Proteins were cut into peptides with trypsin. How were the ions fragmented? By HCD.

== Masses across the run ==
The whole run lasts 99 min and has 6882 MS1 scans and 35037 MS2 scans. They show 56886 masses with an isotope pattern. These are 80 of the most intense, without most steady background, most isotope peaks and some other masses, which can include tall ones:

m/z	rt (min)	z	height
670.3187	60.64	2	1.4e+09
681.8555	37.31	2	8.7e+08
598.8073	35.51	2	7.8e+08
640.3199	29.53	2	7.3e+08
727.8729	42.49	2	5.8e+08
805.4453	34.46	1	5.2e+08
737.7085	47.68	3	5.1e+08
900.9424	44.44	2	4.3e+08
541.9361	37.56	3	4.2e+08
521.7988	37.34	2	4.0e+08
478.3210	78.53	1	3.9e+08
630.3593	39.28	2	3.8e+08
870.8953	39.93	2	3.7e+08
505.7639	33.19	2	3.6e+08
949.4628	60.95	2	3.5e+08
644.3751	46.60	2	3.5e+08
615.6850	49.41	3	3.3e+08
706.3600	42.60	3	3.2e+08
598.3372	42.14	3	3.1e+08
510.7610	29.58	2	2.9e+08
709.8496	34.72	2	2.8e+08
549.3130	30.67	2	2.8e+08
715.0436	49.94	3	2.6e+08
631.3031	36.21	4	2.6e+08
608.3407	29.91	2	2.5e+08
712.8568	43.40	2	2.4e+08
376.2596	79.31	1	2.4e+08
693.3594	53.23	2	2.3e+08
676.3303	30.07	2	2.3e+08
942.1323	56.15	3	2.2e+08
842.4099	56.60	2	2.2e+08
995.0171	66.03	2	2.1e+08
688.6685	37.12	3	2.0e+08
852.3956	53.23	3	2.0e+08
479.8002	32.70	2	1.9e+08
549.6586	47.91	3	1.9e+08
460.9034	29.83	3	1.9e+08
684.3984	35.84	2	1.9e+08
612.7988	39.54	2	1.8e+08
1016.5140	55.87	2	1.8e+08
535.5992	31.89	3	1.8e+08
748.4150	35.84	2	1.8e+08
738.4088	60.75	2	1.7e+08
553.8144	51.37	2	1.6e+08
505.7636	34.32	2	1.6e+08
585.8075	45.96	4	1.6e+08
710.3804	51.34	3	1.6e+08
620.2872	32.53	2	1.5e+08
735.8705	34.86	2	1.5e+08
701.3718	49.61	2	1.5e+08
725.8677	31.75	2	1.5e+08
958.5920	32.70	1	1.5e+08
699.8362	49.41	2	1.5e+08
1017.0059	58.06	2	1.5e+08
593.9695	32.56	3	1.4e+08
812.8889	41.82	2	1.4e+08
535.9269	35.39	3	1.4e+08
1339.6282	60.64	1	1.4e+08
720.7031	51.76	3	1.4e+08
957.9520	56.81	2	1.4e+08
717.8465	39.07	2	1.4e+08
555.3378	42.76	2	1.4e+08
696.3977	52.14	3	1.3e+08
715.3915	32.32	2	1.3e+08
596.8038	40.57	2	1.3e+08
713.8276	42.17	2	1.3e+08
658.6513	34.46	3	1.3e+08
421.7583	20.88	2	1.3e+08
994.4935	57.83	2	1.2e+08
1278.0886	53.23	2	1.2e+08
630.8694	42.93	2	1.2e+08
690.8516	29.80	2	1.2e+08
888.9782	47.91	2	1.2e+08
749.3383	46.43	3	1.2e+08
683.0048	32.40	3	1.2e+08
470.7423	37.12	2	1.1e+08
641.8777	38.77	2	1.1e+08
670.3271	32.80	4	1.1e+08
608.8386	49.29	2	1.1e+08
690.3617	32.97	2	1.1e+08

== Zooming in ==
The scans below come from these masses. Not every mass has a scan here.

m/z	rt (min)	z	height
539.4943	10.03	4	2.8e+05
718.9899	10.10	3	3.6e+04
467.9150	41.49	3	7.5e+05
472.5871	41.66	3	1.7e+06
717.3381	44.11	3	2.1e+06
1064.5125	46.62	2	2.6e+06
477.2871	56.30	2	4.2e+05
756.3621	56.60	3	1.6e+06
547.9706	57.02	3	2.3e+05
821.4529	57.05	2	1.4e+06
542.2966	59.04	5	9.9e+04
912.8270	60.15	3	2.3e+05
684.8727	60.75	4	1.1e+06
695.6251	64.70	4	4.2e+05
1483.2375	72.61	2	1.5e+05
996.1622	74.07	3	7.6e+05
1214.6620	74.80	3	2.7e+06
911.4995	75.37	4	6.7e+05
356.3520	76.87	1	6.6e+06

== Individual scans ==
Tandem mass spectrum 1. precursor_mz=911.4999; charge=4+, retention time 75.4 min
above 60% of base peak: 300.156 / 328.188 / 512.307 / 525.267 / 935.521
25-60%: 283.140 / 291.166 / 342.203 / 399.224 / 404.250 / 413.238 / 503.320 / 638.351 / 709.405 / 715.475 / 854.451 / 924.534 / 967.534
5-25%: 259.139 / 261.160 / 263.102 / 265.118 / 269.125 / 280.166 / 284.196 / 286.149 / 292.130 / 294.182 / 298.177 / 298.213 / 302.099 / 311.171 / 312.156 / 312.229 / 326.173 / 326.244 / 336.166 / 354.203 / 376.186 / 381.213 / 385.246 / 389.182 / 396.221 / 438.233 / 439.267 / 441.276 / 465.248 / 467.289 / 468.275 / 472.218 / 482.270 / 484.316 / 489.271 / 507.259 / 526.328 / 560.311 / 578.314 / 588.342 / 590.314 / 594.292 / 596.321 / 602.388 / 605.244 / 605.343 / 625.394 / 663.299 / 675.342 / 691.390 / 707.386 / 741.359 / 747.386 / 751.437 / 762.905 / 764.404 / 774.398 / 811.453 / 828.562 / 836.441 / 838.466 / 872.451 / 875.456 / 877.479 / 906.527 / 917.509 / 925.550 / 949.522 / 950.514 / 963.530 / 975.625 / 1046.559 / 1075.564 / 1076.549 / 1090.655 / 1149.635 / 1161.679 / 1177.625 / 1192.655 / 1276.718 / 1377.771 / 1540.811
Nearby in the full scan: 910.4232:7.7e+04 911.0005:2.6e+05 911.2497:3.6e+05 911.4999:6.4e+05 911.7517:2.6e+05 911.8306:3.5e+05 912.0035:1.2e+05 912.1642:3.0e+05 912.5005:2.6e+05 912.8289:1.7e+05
Assignment: VLDLALPVNRPGQLQSFLLSGSQNQQSILSGFSK as its M+1 isotope [80%]; alternatively something else [20%]
Ions assigned: 381.21 y3 +FSK; 438.23 y4 +G; 525.27 y5 +S; 638.35 y6 +L; 751.44 y7 +I; 838.47 y8 +S; 328.19 b3 +VLD; 441.28 b4 +L; 512.31 b5 +A; 625.39 b6 +L; 507.26 y5-H2O; 484.32 a5

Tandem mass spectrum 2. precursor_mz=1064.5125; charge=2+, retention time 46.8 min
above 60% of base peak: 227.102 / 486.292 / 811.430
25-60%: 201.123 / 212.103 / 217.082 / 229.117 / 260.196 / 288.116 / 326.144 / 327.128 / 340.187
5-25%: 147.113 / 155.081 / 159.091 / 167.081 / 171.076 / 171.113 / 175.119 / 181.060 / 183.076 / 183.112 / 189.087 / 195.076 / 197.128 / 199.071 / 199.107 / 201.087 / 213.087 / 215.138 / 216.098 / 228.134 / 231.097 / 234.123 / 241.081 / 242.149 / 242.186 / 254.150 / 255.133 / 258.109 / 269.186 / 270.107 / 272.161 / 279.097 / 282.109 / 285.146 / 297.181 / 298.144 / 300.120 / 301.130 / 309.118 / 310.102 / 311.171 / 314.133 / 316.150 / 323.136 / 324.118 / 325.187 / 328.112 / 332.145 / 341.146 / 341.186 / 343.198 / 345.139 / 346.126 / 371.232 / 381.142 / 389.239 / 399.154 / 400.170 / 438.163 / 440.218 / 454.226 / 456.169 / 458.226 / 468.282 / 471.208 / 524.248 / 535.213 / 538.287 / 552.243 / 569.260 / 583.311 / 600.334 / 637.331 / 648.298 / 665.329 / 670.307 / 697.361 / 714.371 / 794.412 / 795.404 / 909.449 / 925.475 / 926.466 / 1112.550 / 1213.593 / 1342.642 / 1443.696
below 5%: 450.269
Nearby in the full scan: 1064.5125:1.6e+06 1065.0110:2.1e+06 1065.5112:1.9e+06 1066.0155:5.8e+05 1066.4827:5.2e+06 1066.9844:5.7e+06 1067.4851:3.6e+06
Assignment: VESEAGLTETWNPNNPELK [99%]
Ions assigned: 147.11 y1 +K; 260.20 y2 +L; 389.24 y3 +E; 486.29 y4 +P; 600.33 y5 +N; 714.37 y6 +N; 811.43 y7 +P; 925.48 y8 +N; 229.12 b2 +VE; 316.15 b3 +S; 242.19 y2-H2O; 371.23 y3-H2O; 468.28 y4-H2O; 583.31 y5-NH3; 201.12 a2; 242.15 int AGL; 254.15 int GLT-H2O; 258.11 int EAG; 272.16 int GLT; 314.13 int TET-H2O; 323.14 int NPE-H2O; 326.14 int NPN; 328.11 int ESE-H2O; 332.15 int TET; 340.19 int PEL; 341.15 int NPE; 343.20 int AGLT; 345.14 int SEAG; 346.13 int ESE; 454.23 int NPEL; 552.24 int PNNPE; 665.33 int PNNPEL; 159.09 immonium W

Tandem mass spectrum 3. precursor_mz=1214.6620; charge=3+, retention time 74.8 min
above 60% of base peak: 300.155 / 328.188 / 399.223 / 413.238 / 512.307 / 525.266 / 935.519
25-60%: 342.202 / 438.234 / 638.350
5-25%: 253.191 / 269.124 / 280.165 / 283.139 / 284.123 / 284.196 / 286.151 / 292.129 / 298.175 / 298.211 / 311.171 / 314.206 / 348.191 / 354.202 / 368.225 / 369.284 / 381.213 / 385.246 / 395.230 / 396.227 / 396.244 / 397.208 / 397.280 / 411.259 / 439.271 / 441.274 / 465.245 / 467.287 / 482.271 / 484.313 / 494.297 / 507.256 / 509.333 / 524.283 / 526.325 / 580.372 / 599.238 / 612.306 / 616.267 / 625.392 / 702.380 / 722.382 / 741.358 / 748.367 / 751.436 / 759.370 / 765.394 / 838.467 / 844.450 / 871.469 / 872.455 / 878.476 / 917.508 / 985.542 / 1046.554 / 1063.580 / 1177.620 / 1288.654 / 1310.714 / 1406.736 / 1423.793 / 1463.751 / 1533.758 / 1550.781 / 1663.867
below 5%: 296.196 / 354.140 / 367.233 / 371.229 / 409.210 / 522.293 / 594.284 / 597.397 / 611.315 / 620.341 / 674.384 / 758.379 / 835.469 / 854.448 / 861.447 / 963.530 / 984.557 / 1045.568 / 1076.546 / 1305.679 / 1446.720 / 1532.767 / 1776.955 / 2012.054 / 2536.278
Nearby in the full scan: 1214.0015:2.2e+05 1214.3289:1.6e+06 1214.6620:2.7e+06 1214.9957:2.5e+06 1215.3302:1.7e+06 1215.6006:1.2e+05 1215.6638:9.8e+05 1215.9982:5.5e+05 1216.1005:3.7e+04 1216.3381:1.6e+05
Assignment: VLDLALPVNRPGQLQSFLLSGSQNQQSILSGFSK [90%]
Ions assigned: 381.21 y3 +FSK; 438.23 y4 +G; 525.27 y5 +S; 638.35 y6 +L; 751.44 y7 +I; 838.47 y8 +S; 328.19 b3 +VLD; 441.27 b4 +L; 512.31 b5 +A; 625.39 b6 +L; 507.26 y5-H2O; 620.34 y6-H2O; 494.30 b5-H2O; 484.31 a5; 597.40 a6; 283.14 int PGQ; 292.13 int SGF; 296.20 int LLS-H2O; 298.21 int LAL; 300.16 int DLA; 311.17 int PVN; 314.21 int LLS; 342.20 int LDL; 348.19 int SFL; 371.23 int LLSG; 413.24 int LDLA; 524.28 int PGQLQ; 611.32 int PGQLQS

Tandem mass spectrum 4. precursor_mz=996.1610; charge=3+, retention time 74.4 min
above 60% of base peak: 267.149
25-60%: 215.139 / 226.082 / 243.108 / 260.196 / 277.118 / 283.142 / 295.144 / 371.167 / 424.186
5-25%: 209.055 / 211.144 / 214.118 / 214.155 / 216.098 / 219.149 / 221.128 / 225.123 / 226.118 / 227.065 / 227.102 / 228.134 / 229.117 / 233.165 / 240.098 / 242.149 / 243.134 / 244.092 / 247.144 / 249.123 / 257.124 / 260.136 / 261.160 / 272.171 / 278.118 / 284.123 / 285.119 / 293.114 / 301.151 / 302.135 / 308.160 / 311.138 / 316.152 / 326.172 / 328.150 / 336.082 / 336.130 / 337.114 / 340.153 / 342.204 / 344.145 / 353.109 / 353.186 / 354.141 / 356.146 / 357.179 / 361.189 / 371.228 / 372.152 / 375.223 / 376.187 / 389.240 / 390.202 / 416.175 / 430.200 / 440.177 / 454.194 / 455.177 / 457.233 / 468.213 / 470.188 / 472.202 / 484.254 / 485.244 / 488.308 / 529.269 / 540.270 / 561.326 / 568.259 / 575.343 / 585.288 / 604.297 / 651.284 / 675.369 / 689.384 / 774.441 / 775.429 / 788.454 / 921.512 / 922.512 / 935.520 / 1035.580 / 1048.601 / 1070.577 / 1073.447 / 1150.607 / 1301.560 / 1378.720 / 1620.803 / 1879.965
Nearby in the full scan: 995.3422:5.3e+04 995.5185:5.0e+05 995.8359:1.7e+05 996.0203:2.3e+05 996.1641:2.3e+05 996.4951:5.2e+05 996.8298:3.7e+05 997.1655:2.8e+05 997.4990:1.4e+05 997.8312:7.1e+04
Assignment: FFEITPEENPQLQDLDIFVNSVEIK plus a sodium ion in place of a proton (+21.982 Da), site not determined [40%]; alternatively something else [60%]
Ions assigned: 260.20 y2 +IK; 389.24 y3 +E; 488.31 y4 +V; 575.34 y5 +S; 689.38 y6 +N; 788.45 y7 +V; 935.52 y8 +F; 1048.60 y9 +I; 1879.97 y16; 295.14 b2 +FF; 424.19 b3 +E; 371.23 y3-H2O; 267.15 a2; 283.14 int VNS-H2O; 301.15 int VNS; 316.15 int SVE; 328.15 int TPE; 342.20 int LDI; 356.15 int PEE; 361.19 int FVN; 376.19 int DIF; 390.20 int FEI; 470.19 int PEEN

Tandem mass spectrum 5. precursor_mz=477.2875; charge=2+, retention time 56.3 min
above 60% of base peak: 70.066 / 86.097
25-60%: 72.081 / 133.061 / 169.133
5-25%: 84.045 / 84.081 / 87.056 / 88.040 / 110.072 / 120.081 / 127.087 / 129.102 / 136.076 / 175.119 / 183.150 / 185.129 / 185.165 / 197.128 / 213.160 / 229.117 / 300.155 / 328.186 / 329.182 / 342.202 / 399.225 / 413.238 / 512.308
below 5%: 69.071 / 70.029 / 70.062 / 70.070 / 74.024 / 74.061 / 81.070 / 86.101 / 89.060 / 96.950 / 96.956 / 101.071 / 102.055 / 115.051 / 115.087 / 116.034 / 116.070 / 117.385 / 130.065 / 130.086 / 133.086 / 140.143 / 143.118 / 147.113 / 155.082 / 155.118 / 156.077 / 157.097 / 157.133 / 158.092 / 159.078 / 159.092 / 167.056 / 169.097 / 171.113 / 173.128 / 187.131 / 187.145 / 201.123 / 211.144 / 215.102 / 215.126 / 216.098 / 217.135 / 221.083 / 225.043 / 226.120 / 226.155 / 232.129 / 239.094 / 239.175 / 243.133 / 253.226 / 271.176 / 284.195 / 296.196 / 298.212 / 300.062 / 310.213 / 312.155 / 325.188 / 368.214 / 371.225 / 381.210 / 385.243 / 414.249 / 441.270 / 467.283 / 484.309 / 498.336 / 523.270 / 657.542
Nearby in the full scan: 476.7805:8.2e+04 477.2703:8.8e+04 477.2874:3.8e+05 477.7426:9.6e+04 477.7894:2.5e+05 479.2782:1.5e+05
Assignment: VLDLAIPVN [50%]; alternatively VLDLALPVN [50%]
The sequence fits with Ile and with Leu.
Ions assigned (top candidate): 133.06 y1 +N; 232.13 y2 +V; 329.18 y3 +P; 213.16 b2 +VL; 328.19 b3 +D; 441.27 b4 +L; 512.31 b5 +A; 115.05 y1-H2O; 116.03 y1-NH3; 215.10 y2-NH3; 312.16 y3-NH3; 185.17 a2; 157.13 int LA-CO; 169.13 int PV-CO; 183.15 int IP-CO; 185.13 int LA; 197.13 int PV; 201.12 int LD-CO; 211.14 int IP; 229.12 int LD; 298.21 int LAI; 300.16 int DLA; 310.21 int IPV; 342.20 int LDL; 413.24 int LDLA; 70.07 immonium P; 72.08 immonium V; 86.10 immonium L/I; 87.06 immonium N; 88.04 immonium D

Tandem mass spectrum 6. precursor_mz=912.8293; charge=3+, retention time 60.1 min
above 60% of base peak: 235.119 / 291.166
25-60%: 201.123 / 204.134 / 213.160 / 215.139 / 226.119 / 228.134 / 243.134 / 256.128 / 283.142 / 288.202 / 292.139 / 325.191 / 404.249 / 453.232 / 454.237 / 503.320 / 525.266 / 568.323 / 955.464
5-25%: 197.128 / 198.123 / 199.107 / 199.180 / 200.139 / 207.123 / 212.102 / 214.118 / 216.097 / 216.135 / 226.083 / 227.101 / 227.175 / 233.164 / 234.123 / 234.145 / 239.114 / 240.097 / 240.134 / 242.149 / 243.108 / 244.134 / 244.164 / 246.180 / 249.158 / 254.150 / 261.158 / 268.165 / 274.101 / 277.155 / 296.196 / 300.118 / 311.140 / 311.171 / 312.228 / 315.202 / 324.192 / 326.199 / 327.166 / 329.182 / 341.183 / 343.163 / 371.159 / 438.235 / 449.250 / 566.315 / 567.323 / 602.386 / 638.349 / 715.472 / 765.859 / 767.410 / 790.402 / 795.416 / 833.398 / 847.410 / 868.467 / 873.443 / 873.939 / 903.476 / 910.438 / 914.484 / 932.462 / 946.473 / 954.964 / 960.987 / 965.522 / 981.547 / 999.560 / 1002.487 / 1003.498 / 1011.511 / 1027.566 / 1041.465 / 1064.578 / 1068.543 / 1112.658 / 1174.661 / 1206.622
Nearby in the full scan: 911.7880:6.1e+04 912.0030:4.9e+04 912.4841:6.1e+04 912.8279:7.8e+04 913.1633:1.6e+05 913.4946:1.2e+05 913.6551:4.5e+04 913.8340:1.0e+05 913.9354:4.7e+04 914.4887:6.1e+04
Assignment: SKPH(cam)TIFLPQHTDADYILVVLSGK [35%]; alternatively something else [65%]
Ions assigned: 204.13 y2 +GK; 291.17 y3 +S; 404.25 y4 +L; 503.32 y5 +V; 602.39 y6 +V; 715.47 y7 +L; 216.14 b2 +SK; 868.47 b7; 981.55 b8 +L; 873.44 b15^2; 954.96 b16^2 +Y; 1011.51 b17^2 +I; 638.35 y12-NH3^2; 198.12 b2-H2O; 199.11 b2-NH3; 873.94 b15^2 iso1; 955.46 b16^2 iso1

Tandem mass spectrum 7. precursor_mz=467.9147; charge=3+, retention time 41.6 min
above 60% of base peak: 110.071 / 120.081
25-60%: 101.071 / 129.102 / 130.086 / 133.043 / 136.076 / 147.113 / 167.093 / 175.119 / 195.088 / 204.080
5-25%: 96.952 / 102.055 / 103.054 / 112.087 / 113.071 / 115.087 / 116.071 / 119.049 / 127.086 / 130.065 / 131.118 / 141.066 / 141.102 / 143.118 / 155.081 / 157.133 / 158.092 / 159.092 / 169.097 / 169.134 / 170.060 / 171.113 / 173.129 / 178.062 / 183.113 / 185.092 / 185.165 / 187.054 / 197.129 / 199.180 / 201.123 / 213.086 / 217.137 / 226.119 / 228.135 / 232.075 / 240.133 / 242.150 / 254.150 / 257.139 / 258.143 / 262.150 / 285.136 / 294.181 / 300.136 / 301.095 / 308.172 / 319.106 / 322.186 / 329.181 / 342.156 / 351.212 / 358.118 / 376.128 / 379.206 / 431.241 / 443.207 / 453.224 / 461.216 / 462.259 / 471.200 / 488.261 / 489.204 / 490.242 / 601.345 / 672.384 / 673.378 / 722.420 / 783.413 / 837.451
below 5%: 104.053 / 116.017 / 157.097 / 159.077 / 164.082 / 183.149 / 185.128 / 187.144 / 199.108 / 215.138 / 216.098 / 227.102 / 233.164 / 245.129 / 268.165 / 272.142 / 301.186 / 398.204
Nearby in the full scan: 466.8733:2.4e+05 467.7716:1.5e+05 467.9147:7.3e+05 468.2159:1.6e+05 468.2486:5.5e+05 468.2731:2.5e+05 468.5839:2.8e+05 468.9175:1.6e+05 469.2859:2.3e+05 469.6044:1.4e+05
Assignment: C(cam)ASGIIQAIGHFK [99%]
Ions assigned: 147.11 y1 +K; 294.18 y2 +F; 431.24 y3 +H; 488.26 y4 +G; 601.35 y5 +I; 672.38 y6 +A; 232.08 b2 +C(cam)A; 319.11 b3 +S; 376.13 b4 +G; 129.10 y1-H2O; 130.09 y1-NH3; 783.41 y7-NH3; 301.10 b3-H2O; 358.12 b4-H2O; 471.20 b5-H2O; 133.04 a1; 204.08 a2; 216.10 int ASG; 240.13 int SGI-H2O; 242.15 int AIG; 258.14 int SGI; 308.17 int IGH; 329.18 int ASGI; 342.16 int GHF; 379.21 int AIGH; 101.07 immonium Q; 110.07 immonium H; 120.08 immonium F

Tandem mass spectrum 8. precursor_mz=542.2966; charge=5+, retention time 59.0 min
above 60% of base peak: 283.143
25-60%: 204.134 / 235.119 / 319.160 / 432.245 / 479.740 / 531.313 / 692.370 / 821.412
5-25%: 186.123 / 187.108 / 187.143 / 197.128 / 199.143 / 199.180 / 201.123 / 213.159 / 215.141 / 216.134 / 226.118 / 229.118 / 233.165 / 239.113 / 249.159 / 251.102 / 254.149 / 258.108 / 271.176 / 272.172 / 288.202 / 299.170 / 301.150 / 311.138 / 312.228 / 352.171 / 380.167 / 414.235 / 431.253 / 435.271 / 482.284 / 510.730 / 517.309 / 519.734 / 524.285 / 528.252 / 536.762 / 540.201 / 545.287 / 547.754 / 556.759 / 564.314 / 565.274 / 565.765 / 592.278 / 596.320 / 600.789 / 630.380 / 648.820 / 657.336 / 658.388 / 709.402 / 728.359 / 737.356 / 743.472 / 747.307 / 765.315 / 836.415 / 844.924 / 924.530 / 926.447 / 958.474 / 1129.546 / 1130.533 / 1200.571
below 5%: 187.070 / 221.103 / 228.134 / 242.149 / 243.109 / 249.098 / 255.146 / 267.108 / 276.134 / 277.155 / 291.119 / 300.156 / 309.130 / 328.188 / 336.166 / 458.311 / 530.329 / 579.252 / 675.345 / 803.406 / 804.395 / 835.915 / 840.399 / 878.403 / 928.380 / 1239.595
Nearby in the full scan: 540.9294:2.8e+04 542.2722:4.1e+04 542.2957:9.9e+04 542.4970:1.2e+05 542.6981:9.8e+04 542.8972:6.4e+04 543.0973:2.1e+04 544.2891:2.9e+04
Assignment: SKPHTIFLPQHTDADYILVVLS(fo)GK [35%]; alternatively something else [65%]
Ions assigned: 204.13 y2 +GK; 319.16 y3 +S(fo); 432.25 y4 +L; 531.31 y5 +V; 630.38 y6 +V; 743.47 y7 +L; 216.13 b2 +SK; 924.53 b8; 844.92 b15^2; 926.45 b16^2 +Y; 186.12 y2-H2O; 187.11 y2-NH3; 301.15 y3-H2O; 414.24 y4-H2O; 835.92 b15-H2O^2; 836.42 b15-NH3^2; 312.23 int LVV; 328.19 int VLS(fo); 336.17 int PHT; 579.25 int PQHTD; 596.32 int PHTIF; 709.40 int PHTIFL

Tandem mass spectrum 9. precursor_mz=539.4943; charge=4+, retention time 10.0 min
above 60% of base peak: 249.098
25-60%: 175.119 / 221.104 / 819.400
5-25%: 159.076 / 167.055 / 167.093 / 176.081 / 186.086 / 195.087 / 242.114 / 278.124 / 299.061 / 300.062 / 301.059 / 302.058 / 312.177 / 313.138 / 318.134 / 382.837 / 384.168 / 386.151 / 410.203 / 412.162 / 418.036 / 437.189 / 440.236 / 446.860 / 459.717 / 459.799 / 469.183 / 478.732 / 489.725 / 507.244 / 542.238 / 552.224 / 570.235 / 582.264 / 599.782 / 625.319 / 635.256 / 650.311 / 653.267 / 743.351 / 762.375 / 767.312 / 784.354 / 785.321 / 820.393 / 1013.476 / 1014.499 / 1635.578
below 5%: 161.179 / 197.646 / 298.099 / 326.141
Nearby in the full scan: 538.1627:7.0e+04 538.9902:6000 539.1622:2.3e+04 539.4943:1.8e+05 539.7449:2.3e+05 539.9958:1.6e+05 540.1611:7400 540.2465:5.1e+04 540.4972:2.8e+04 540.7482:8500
Assignment: (pyro)-QHYGTTGGATGQGHGHGQQHR [99%]
Ions assigned: 175.12 y1 +R; 312.18 y2 +H; 440.24 y3 +Q; 625.32 y5 +GQ; 762.38 y6 +H; 819.40 y7 +G; 410.20 y7^2; 478.73 y8^2 +H; 1013.48 y9 +G; 507.24 y9^2; 599.78 y11^2 +GQ; 650.31 y12^2 +T; 249.10 b2 +(pyro)-QH; 412.16 b3 +Y; 469.18 b4 +G; 570.24 b5 +T; 785.32 b8 +TGG; 552.22 b5-H2O; 653.27 b6-H2O; 767.31 b8-H2O; 221.10 a2; 384.17 a3; 542.24 a5; 159.08 int GT; 167.09 int GH-CO; 186.09 int GQ; 195.09 int GH

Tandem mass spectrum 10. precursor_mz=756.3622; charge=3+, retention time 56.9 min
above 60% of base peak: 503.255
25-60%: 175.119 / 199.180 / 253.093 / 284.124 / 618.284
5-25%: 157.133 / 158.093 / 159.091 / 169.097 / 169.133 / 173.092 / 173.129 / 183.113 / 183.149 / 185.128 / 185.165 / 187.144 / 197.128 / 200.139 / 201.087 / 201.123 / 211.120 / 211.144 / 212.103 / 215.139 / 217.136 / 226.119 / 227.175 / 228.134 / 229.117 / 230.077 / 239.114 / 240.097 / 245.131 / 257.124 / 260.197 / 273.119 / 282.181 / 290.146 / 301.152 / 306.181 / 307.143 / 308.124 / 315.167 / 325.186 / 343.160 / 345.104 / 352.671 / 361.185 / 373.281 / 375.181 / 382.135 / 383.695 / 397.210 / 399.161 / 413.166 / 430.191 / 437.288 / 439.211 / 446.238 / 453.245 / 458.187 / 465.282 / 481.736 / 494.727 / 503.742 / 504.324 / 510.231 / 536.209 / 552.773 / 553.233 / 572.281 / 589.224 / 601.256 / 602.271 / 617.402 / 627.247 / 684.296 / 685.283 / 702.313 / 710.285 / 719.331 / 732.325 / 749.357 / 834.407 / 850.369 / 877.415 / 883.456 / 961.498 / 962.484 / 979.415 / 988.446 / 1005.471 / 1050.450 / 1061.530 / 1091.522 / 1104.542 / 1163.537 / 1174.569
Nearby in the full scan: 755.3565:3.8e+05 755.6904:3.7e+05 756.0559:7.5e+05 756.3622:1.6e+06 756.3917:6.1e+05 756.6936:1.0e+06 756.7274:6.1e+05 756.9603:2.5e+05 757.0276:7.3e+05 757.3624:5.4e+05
Assignment: DHDK(carb)PIQQVIAEMTDGGVDR [90%]
Ions assigned: 175.12 y1 +R; 290.15 y2 +D; 446.24 y4 +GV; 503.26 y5 +G; 618.28 y6 +D; 719.33 y7 +T; 850.37 y8 +M; 979.42 y9 +E; 1050.45 y10 +A; 1163.54 y11 +I; 253.09 b2 +DH; 749.36 b6; 375.18 b6^2; 877.42 b7 +Q; 439.21 b7^2; 1005.47 b8 +Q; 1104.54 b9 +V; 552.77 b9^2; 158.09 y1-NH3; 273.12 y2-NH3; 601.26 y6-NH3; 732.33 b6-NH3; 988.45 b8-NH3; 494.73 b8-NH3^2; 230.08 int DGG

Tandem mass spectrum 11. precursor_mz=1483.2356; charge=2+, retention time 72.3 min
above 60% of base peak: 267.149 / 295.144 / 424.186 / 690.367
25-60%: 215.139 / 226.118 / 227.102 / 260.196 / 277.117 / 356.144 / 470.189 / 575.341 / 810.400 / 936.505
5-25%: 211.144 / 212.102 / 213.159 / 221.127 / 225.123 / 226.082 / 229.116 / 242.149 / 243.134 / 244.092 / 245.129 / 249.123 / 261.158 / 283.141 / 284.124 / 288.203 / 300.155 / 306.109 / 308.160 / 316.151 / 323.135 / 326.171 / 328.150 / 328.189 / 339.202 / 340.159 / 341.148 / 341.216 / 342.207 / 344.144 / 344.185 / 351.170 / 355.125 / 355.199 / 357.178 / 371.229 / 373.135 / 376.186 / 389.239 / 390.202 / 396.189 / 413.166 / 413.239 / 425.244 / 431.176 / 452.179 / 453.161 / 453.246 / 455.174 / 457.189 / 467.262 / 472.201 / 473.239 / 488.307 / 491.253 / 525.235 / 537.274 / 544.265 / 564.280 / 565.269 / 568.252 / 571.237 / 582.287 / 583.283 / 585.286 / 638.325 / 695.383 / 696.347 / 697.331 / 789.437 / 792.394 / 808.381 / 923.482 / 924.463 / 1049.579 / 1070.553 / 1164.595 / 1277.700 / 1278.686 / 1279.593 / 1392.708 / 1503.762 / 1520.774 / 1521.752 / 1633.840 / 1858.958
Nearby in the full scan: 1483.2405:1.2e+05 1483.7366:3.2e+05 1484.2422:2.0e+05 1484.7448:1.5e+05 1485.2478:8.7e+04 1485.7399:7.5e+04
Assignment: FFEITPEENPQLQDLDIFVN(deam)SVEIK [99%]
Ions assigned: 260.20 y2 +IK; 389.24 y3 +E; 488.31 y4 +V; 575.34 y5 +S; 690.37 y6 +N(deam); 789.44 y7 +V; 936.51 y8 +F; 1049.58 y9 +I; 1164.60 y10 +D; 1277.70 y11 +L; 1392.71 y12 +D; 1520.77 y13 +Q; 1633.84 y14 +L; 1858.96 y16 +PQ; 295.14 b2 +FF; 424.19 b3 +E; 537.27 b4 +I; 638.33 b5 +T; 371.23 y3-H2O; 1503.76 y13-NH3; 267.15 a2; 396.19 a3; 316.15 int SVE; 323.14 int ENP-H2O; 328.15 int TPE; 339.20 int PQL; 340.16 int NPQ; 341.15 int ENP; 344.14 int DLD; 355.13 int EEN-H2O; 356.14 int PEE; 357.18 int LQD; 373.14 int EEN; 376.19 int DIF; 390.20 int FEI; 431.18 int N(deam)SVE; 453.25 int NPQL; 457.19 int TPEE; 467.26 int PQLQ; 470.19 int PEEN; 472.20 int QDLD; 582.29 int PQLQD

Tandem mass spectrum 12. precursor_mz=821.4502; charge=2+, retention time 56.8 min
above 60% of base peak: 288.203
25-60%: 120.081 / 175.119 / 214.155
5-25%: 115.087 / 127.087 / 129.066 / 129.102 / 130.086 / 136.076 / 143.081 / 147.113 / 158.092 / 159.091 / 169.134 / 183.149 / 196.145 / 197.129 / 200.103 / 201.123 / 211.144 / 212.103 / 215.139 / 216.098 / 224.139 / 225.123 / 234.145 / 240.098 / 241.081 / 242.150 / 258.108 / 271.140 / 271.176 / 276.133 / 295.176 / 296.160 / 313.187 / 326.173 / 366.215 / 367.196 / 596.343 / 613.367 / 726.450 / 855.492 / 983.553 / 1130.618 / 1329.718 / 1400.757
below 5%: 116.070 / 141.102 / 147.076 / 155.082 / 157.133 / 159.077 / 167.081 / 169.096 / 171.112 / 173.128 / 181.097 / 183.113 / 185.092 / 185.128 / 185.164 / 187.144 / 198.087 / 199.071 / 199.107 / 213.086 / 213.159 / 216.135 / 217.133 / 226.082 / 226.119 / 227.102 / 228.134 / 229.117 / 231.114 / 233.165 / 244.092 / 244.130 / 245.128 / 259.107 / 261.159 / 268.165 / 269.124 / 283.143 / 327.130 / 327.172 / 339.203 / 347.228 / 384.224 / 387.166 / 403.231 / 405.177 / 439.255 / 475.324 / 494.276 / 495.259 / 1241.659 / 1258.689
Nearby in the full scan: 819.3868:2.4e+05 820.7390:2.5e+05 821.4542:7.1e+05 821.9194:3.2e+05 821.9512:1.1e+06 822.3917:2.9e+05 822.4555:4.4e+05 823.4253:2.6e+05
Assignment: QIAAQFQEIPLDLR [99%]
Ions assigned: 175.12 y1 +R; 288.20 y2 +L; 403.23 y3 +D; 613.37 y5 +PL; 726.45 y6 +I; 855.49 y7 +E; 983.55 y8 +Q; 1130.62 y9 +F; 1258.69 y10 +Q; 1329.72 y11 +A; 1400.76 y12 +A; 242.15 b2 +QI; 313.19 b3 +A; 384.22 b4 +A; 158.09 y1-NH3; 271.18 y2-NH3; 596.34 y5-NH3; 1241.66 y10-NH3; 224.14 b2-H2O; 225.12 b2-NH3; 295.18 b3-H2O; 296.16 b3-NH3; 366.22 b4-H2O; 367.20 b4-NH3; 494.28 b5-H2O; 495.26 b5-NH3; 214.16 a2; 115.09 int AA-CO; 143.08 int AA; 157.13 int IA-CO; 183.15 int IP-CO; 185.13 int IA; 200.10 int AQ; 201.12 int LD-CO; 211.14 int IP; 229.12 int LD; 240.10 int QE-H2O; 258.11 int QE; 271.14 int AAQ; 276.13 int QF; 326.17 int PLD; 387.17 int FQE-H2O; 405.18 int FQE; 439.26 int IPLD; 120.08 immonium F

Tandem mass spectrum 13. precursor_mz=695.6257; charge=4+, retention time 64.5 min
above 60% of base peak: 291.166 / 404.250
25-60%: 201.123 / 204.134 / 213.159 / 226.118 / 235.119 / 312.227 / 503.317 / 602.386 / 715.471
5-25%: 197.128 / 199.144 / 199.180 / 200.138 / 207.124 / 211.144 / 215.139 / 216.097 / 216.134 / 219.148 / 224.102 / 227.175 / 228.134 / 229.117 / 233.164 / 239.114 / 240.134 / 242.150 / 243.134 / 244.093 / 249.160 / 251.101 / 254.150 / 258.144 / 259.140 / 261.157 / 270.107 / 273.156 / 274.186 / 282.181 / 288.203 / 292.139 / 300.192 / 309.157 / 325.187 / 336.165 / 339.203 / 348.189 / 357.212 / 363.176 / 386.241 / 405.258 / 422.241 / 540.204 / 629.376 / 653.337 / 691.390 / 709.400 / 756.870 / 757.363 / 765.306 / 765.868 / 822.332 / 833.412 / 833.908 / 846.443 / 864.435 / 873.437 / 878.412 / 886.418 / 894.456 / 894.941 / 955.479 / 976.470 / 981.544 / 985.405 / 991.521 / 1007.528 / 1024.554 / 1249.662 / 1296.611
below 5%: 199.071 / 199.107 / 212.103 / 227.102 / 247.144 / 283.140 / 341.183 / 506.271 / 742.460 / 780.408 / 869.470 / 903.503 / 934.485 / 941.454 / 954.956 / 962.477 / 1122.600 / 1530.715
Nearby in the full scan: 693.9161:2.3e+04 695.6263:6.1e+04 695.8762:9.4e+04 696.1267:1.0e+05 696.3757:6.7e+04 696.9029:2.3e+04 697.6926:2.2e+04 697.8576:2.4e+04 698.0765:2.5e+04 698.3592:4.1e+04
Assignment: not identified

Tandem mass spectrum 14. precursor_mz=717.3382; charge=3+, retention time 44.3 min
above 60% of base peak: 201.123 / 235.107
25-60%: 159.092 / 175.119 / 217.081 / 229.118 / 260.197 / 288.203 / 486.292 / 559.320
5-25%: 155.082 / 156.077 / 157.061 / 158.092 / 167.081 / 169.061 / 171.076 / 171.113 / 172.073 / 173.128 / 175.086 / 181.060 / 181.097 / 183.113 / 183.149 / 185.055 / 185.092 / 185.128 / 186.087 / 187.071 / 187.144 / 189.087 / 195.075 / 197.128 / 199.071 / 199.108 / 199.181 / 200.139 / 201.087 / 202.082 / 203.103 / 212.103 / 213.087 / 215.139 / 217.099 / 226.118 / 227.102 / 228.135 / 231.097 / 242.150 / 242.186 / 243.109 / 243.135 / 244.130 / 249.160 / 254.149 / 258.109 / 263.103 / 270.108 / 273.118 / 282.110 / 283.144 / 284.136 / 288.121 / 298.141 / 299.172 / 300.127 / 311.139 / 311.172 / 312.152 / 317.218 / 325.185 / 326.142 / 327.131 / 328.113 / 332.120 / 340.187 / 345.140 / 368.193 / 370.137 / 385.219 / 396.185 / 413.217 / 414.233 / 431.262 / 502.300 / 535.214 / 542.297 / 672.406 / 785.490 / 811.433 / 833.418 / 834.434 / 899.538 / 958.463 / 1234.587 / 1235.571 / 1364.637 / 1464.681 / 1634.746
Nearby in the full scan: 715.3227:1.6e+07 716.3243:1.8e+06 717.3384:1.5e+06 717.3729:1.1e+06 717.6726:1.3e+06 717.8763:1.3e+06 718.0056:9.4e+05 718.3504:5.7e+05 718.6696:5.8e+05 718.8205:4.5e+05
Assignment: VESEAGLTETWNPNNPELK, carrying a sodium ion in place of a proton (+21.982 Da) at an undetermined site [35%]; alternatively something else [65%]
Ions assigned: 260.20 y2 +LK; 833.42 y7; 1234.59 y10 +TWN; 1464.68 y12 +TE; 1634.75 y14 +GL; 229.12 b2 +VE; 242.19 y2-H2O; 298.14 b3-H2O; 201.12 a2; 159.09 immonium W

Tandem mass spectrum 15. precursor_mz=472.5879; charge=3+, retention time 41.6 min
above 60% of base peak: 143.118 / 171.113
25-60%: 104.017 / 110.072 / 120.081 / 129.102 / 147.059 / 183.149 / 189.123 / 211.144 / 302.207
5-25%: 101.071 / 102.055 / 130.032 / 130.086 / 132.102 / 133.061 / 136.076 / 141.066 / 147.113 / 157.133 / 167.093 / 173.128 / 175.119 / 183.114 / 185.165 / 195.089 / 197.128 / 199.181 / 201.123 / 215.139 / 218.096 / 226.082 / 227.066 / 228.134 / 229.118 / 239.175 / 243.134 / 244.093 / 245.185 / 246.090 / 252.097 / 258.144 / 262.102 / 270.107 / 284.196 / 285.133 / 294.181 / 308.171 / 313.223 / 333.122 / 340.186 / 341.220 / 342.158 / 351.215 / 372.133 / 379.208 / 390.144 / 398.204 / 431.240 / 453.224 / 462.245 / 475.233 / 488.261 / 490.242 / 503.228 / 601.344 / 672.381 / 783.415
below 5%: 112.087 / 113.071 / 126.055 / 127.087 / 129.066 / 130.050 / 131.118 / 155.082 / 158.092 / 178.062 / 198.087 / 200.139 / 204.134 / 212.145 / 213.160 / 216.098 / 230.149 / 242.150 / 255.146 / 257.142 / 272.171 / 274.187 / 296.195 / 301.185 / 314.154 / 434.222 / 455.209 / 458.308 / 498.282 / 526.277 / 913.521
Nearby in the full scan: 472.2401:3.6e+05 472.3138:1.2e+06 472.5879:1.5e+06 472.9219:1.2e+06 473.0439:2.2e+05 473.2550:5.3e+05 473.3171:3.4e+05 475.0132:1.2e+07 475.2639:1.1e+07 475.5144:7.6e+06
Against scan 7, the neutral mass is about 14.02 Da heavier. Recurring here: scan 7's y1, y2, y3, y4, y5 and y6. Shifted by that mass: scan 7's b2 to 246.09, b3 to 333.12, b4 to 390.14.
Assignment: C(pam)ASGIIQAIGHFK [70%]; alternatively something else [30%]
Ions assigned: 147.11 y1 +K; 294.18 y2 +F; 431.24 y3 +H; 488.26 y4 +G; 601.34 y5 +I; 672.38 y6 +A; 913.52 y8 +IQ; 246.09 b2 +C(pam)A; 333.12 b3 +S; 390.14 b4 +G; 503.23 b5 +I; 129.10 y1-H2O; 130.09 y1-NH3; 783.42 y7-NH3; 372.13 b4-H2O; 147.06 a1; 218.10 a2; 475.23 a5; 198.09 int ASG-H2O; 216.10 int ASG; 242.15 int AIG; 258.14 int SGI; 284.20 int GII; 308.17 int IGH; 342.16 int GHF; 379.21 int AIGH; 101.07 immonium Q; 110.07 immonium H; 120.08 immonium F

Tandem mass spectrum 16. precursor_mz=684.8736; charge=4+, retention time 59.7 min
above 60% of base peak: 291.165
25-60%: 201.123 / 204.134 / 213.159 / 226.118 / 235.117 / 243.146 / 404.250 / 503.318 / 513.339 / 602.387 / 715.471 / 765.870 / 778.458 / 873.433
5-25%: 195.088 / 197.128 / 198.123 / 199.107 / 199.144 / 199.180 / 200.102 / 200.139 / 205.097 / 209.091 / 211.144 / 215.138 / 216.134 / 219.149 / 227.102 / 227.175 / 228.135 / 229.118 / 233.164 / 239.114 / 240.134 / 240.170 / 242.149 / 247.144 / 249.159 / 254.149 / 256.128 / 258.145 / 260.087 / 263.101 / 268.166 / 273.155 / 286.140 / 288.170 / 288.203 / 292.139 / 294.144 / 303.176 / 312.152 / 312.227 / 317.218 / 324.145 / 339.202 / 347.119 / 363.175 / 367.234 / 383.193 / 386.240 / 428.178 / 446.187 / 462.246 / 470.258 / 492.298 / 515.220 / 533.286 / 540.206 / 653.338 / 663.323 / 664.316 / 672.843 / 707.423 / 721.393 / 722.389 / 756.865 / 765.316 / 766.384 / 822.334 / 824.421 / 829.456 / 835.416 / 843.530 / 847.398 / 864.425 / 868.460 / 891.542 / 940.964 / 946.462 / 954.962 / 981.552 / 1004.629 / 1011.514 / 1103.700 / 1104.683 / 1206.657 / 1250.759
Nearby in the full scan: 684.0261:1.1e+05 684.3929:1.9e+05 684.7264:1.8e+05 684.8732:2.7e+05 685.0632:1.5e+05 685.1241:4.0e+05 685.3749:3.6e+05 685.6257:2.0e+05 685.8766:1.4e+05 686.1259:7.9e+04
Assignment: SKPH(cam)TIFLPQHTDADYILVVLSGK [55%]; alternatively SK(cam)PHTIFLPQHTDADYILVVLSGK [10%]; alternatively something else [35%]
The doubt is over which residue is modified.
Ions assigned (top candidate): 204.13 y2 +GK; 291.17 y3 +S; 404.25 y4 +L; 503.32 y5 +V; 602.39 y6 +V; 715.47 y7 +L; 216.13 b2 +SK; 721.39 b6; 868.46 b7 +F; 981.55 b8 +L; 1206.66 b10 +PQ; 873.43 b15^2; 954.96 b16^2 +Y; 1011.51 b17^2 +I; 273.16 y3-H2O; 386.24 y4-H2O; 198.12 b2-H2O; 199.11 b2-NH3; 864.43 b15-H2O^2; 240.13 int LSG-H2O; 258.15 int LSG; 312.23 int LVV; 339.20 int LPQ; 363.18 int PQH; 653.34 int PH(cam)TIF

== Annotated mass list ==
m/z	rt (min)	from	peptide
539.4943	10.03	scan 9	(pyro)-QHYGTTGGATGQGHGHGQQHR
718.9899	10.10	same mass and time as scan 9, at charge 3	(pyro)-QHYGTTGGATGQGHGHGQQHR
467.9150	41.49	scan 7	C(cam)ASGIIQAIGHFK
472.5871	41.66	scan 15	C(pam)ASGIIQAIGHFK (uncertain)
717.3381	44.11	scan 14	VESEAGLTETWNPNNPELK with a sodium ion in place of a proton (+21.982 Da) (unlocalised) (only a guess)
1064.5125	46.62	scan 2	VESEAGLTETWNPNNPELK
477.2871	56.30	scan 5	VLDLAIPVN (I or L uncertain)
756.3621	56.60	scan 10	DHDK(carb)PIQQVIAEMTDGGVDR
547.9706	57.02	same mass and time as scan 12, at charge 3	QIAAQFQEIPLDLR
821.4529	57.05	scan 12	QIAAQFQEIPLDLR
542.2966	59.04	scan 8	SKPHTIFLPQHTDADYILVVLS(fo)GK (only a guess)
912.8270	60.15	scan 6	SKPH(cam)TIFLPQHTDADYILVVLSGK (only a guess)
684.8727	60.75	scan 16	SKPH(cam)TIFLPQHTDADYILVVLSGK (uncertain)
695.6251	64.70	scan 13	no label
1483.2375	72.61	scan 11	FFEITPEENPQLQDLDIFVN(deam)SVEIK
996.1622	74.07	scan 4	FFEITPEENPQLQDLDIFVNSVEIK, carrying a sodium ion in place of a proton (+21.982 Da) at an undetermined site (only a guess)
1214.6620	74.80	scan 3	VLDLALPVNRPGQLQSFLLSGSQNQQSILSGFSK
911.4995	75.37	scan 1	VLDLALPVNRPGQLQSFLLSGSQNQQSILSGFSK as its M+1 isotope (uncertain)
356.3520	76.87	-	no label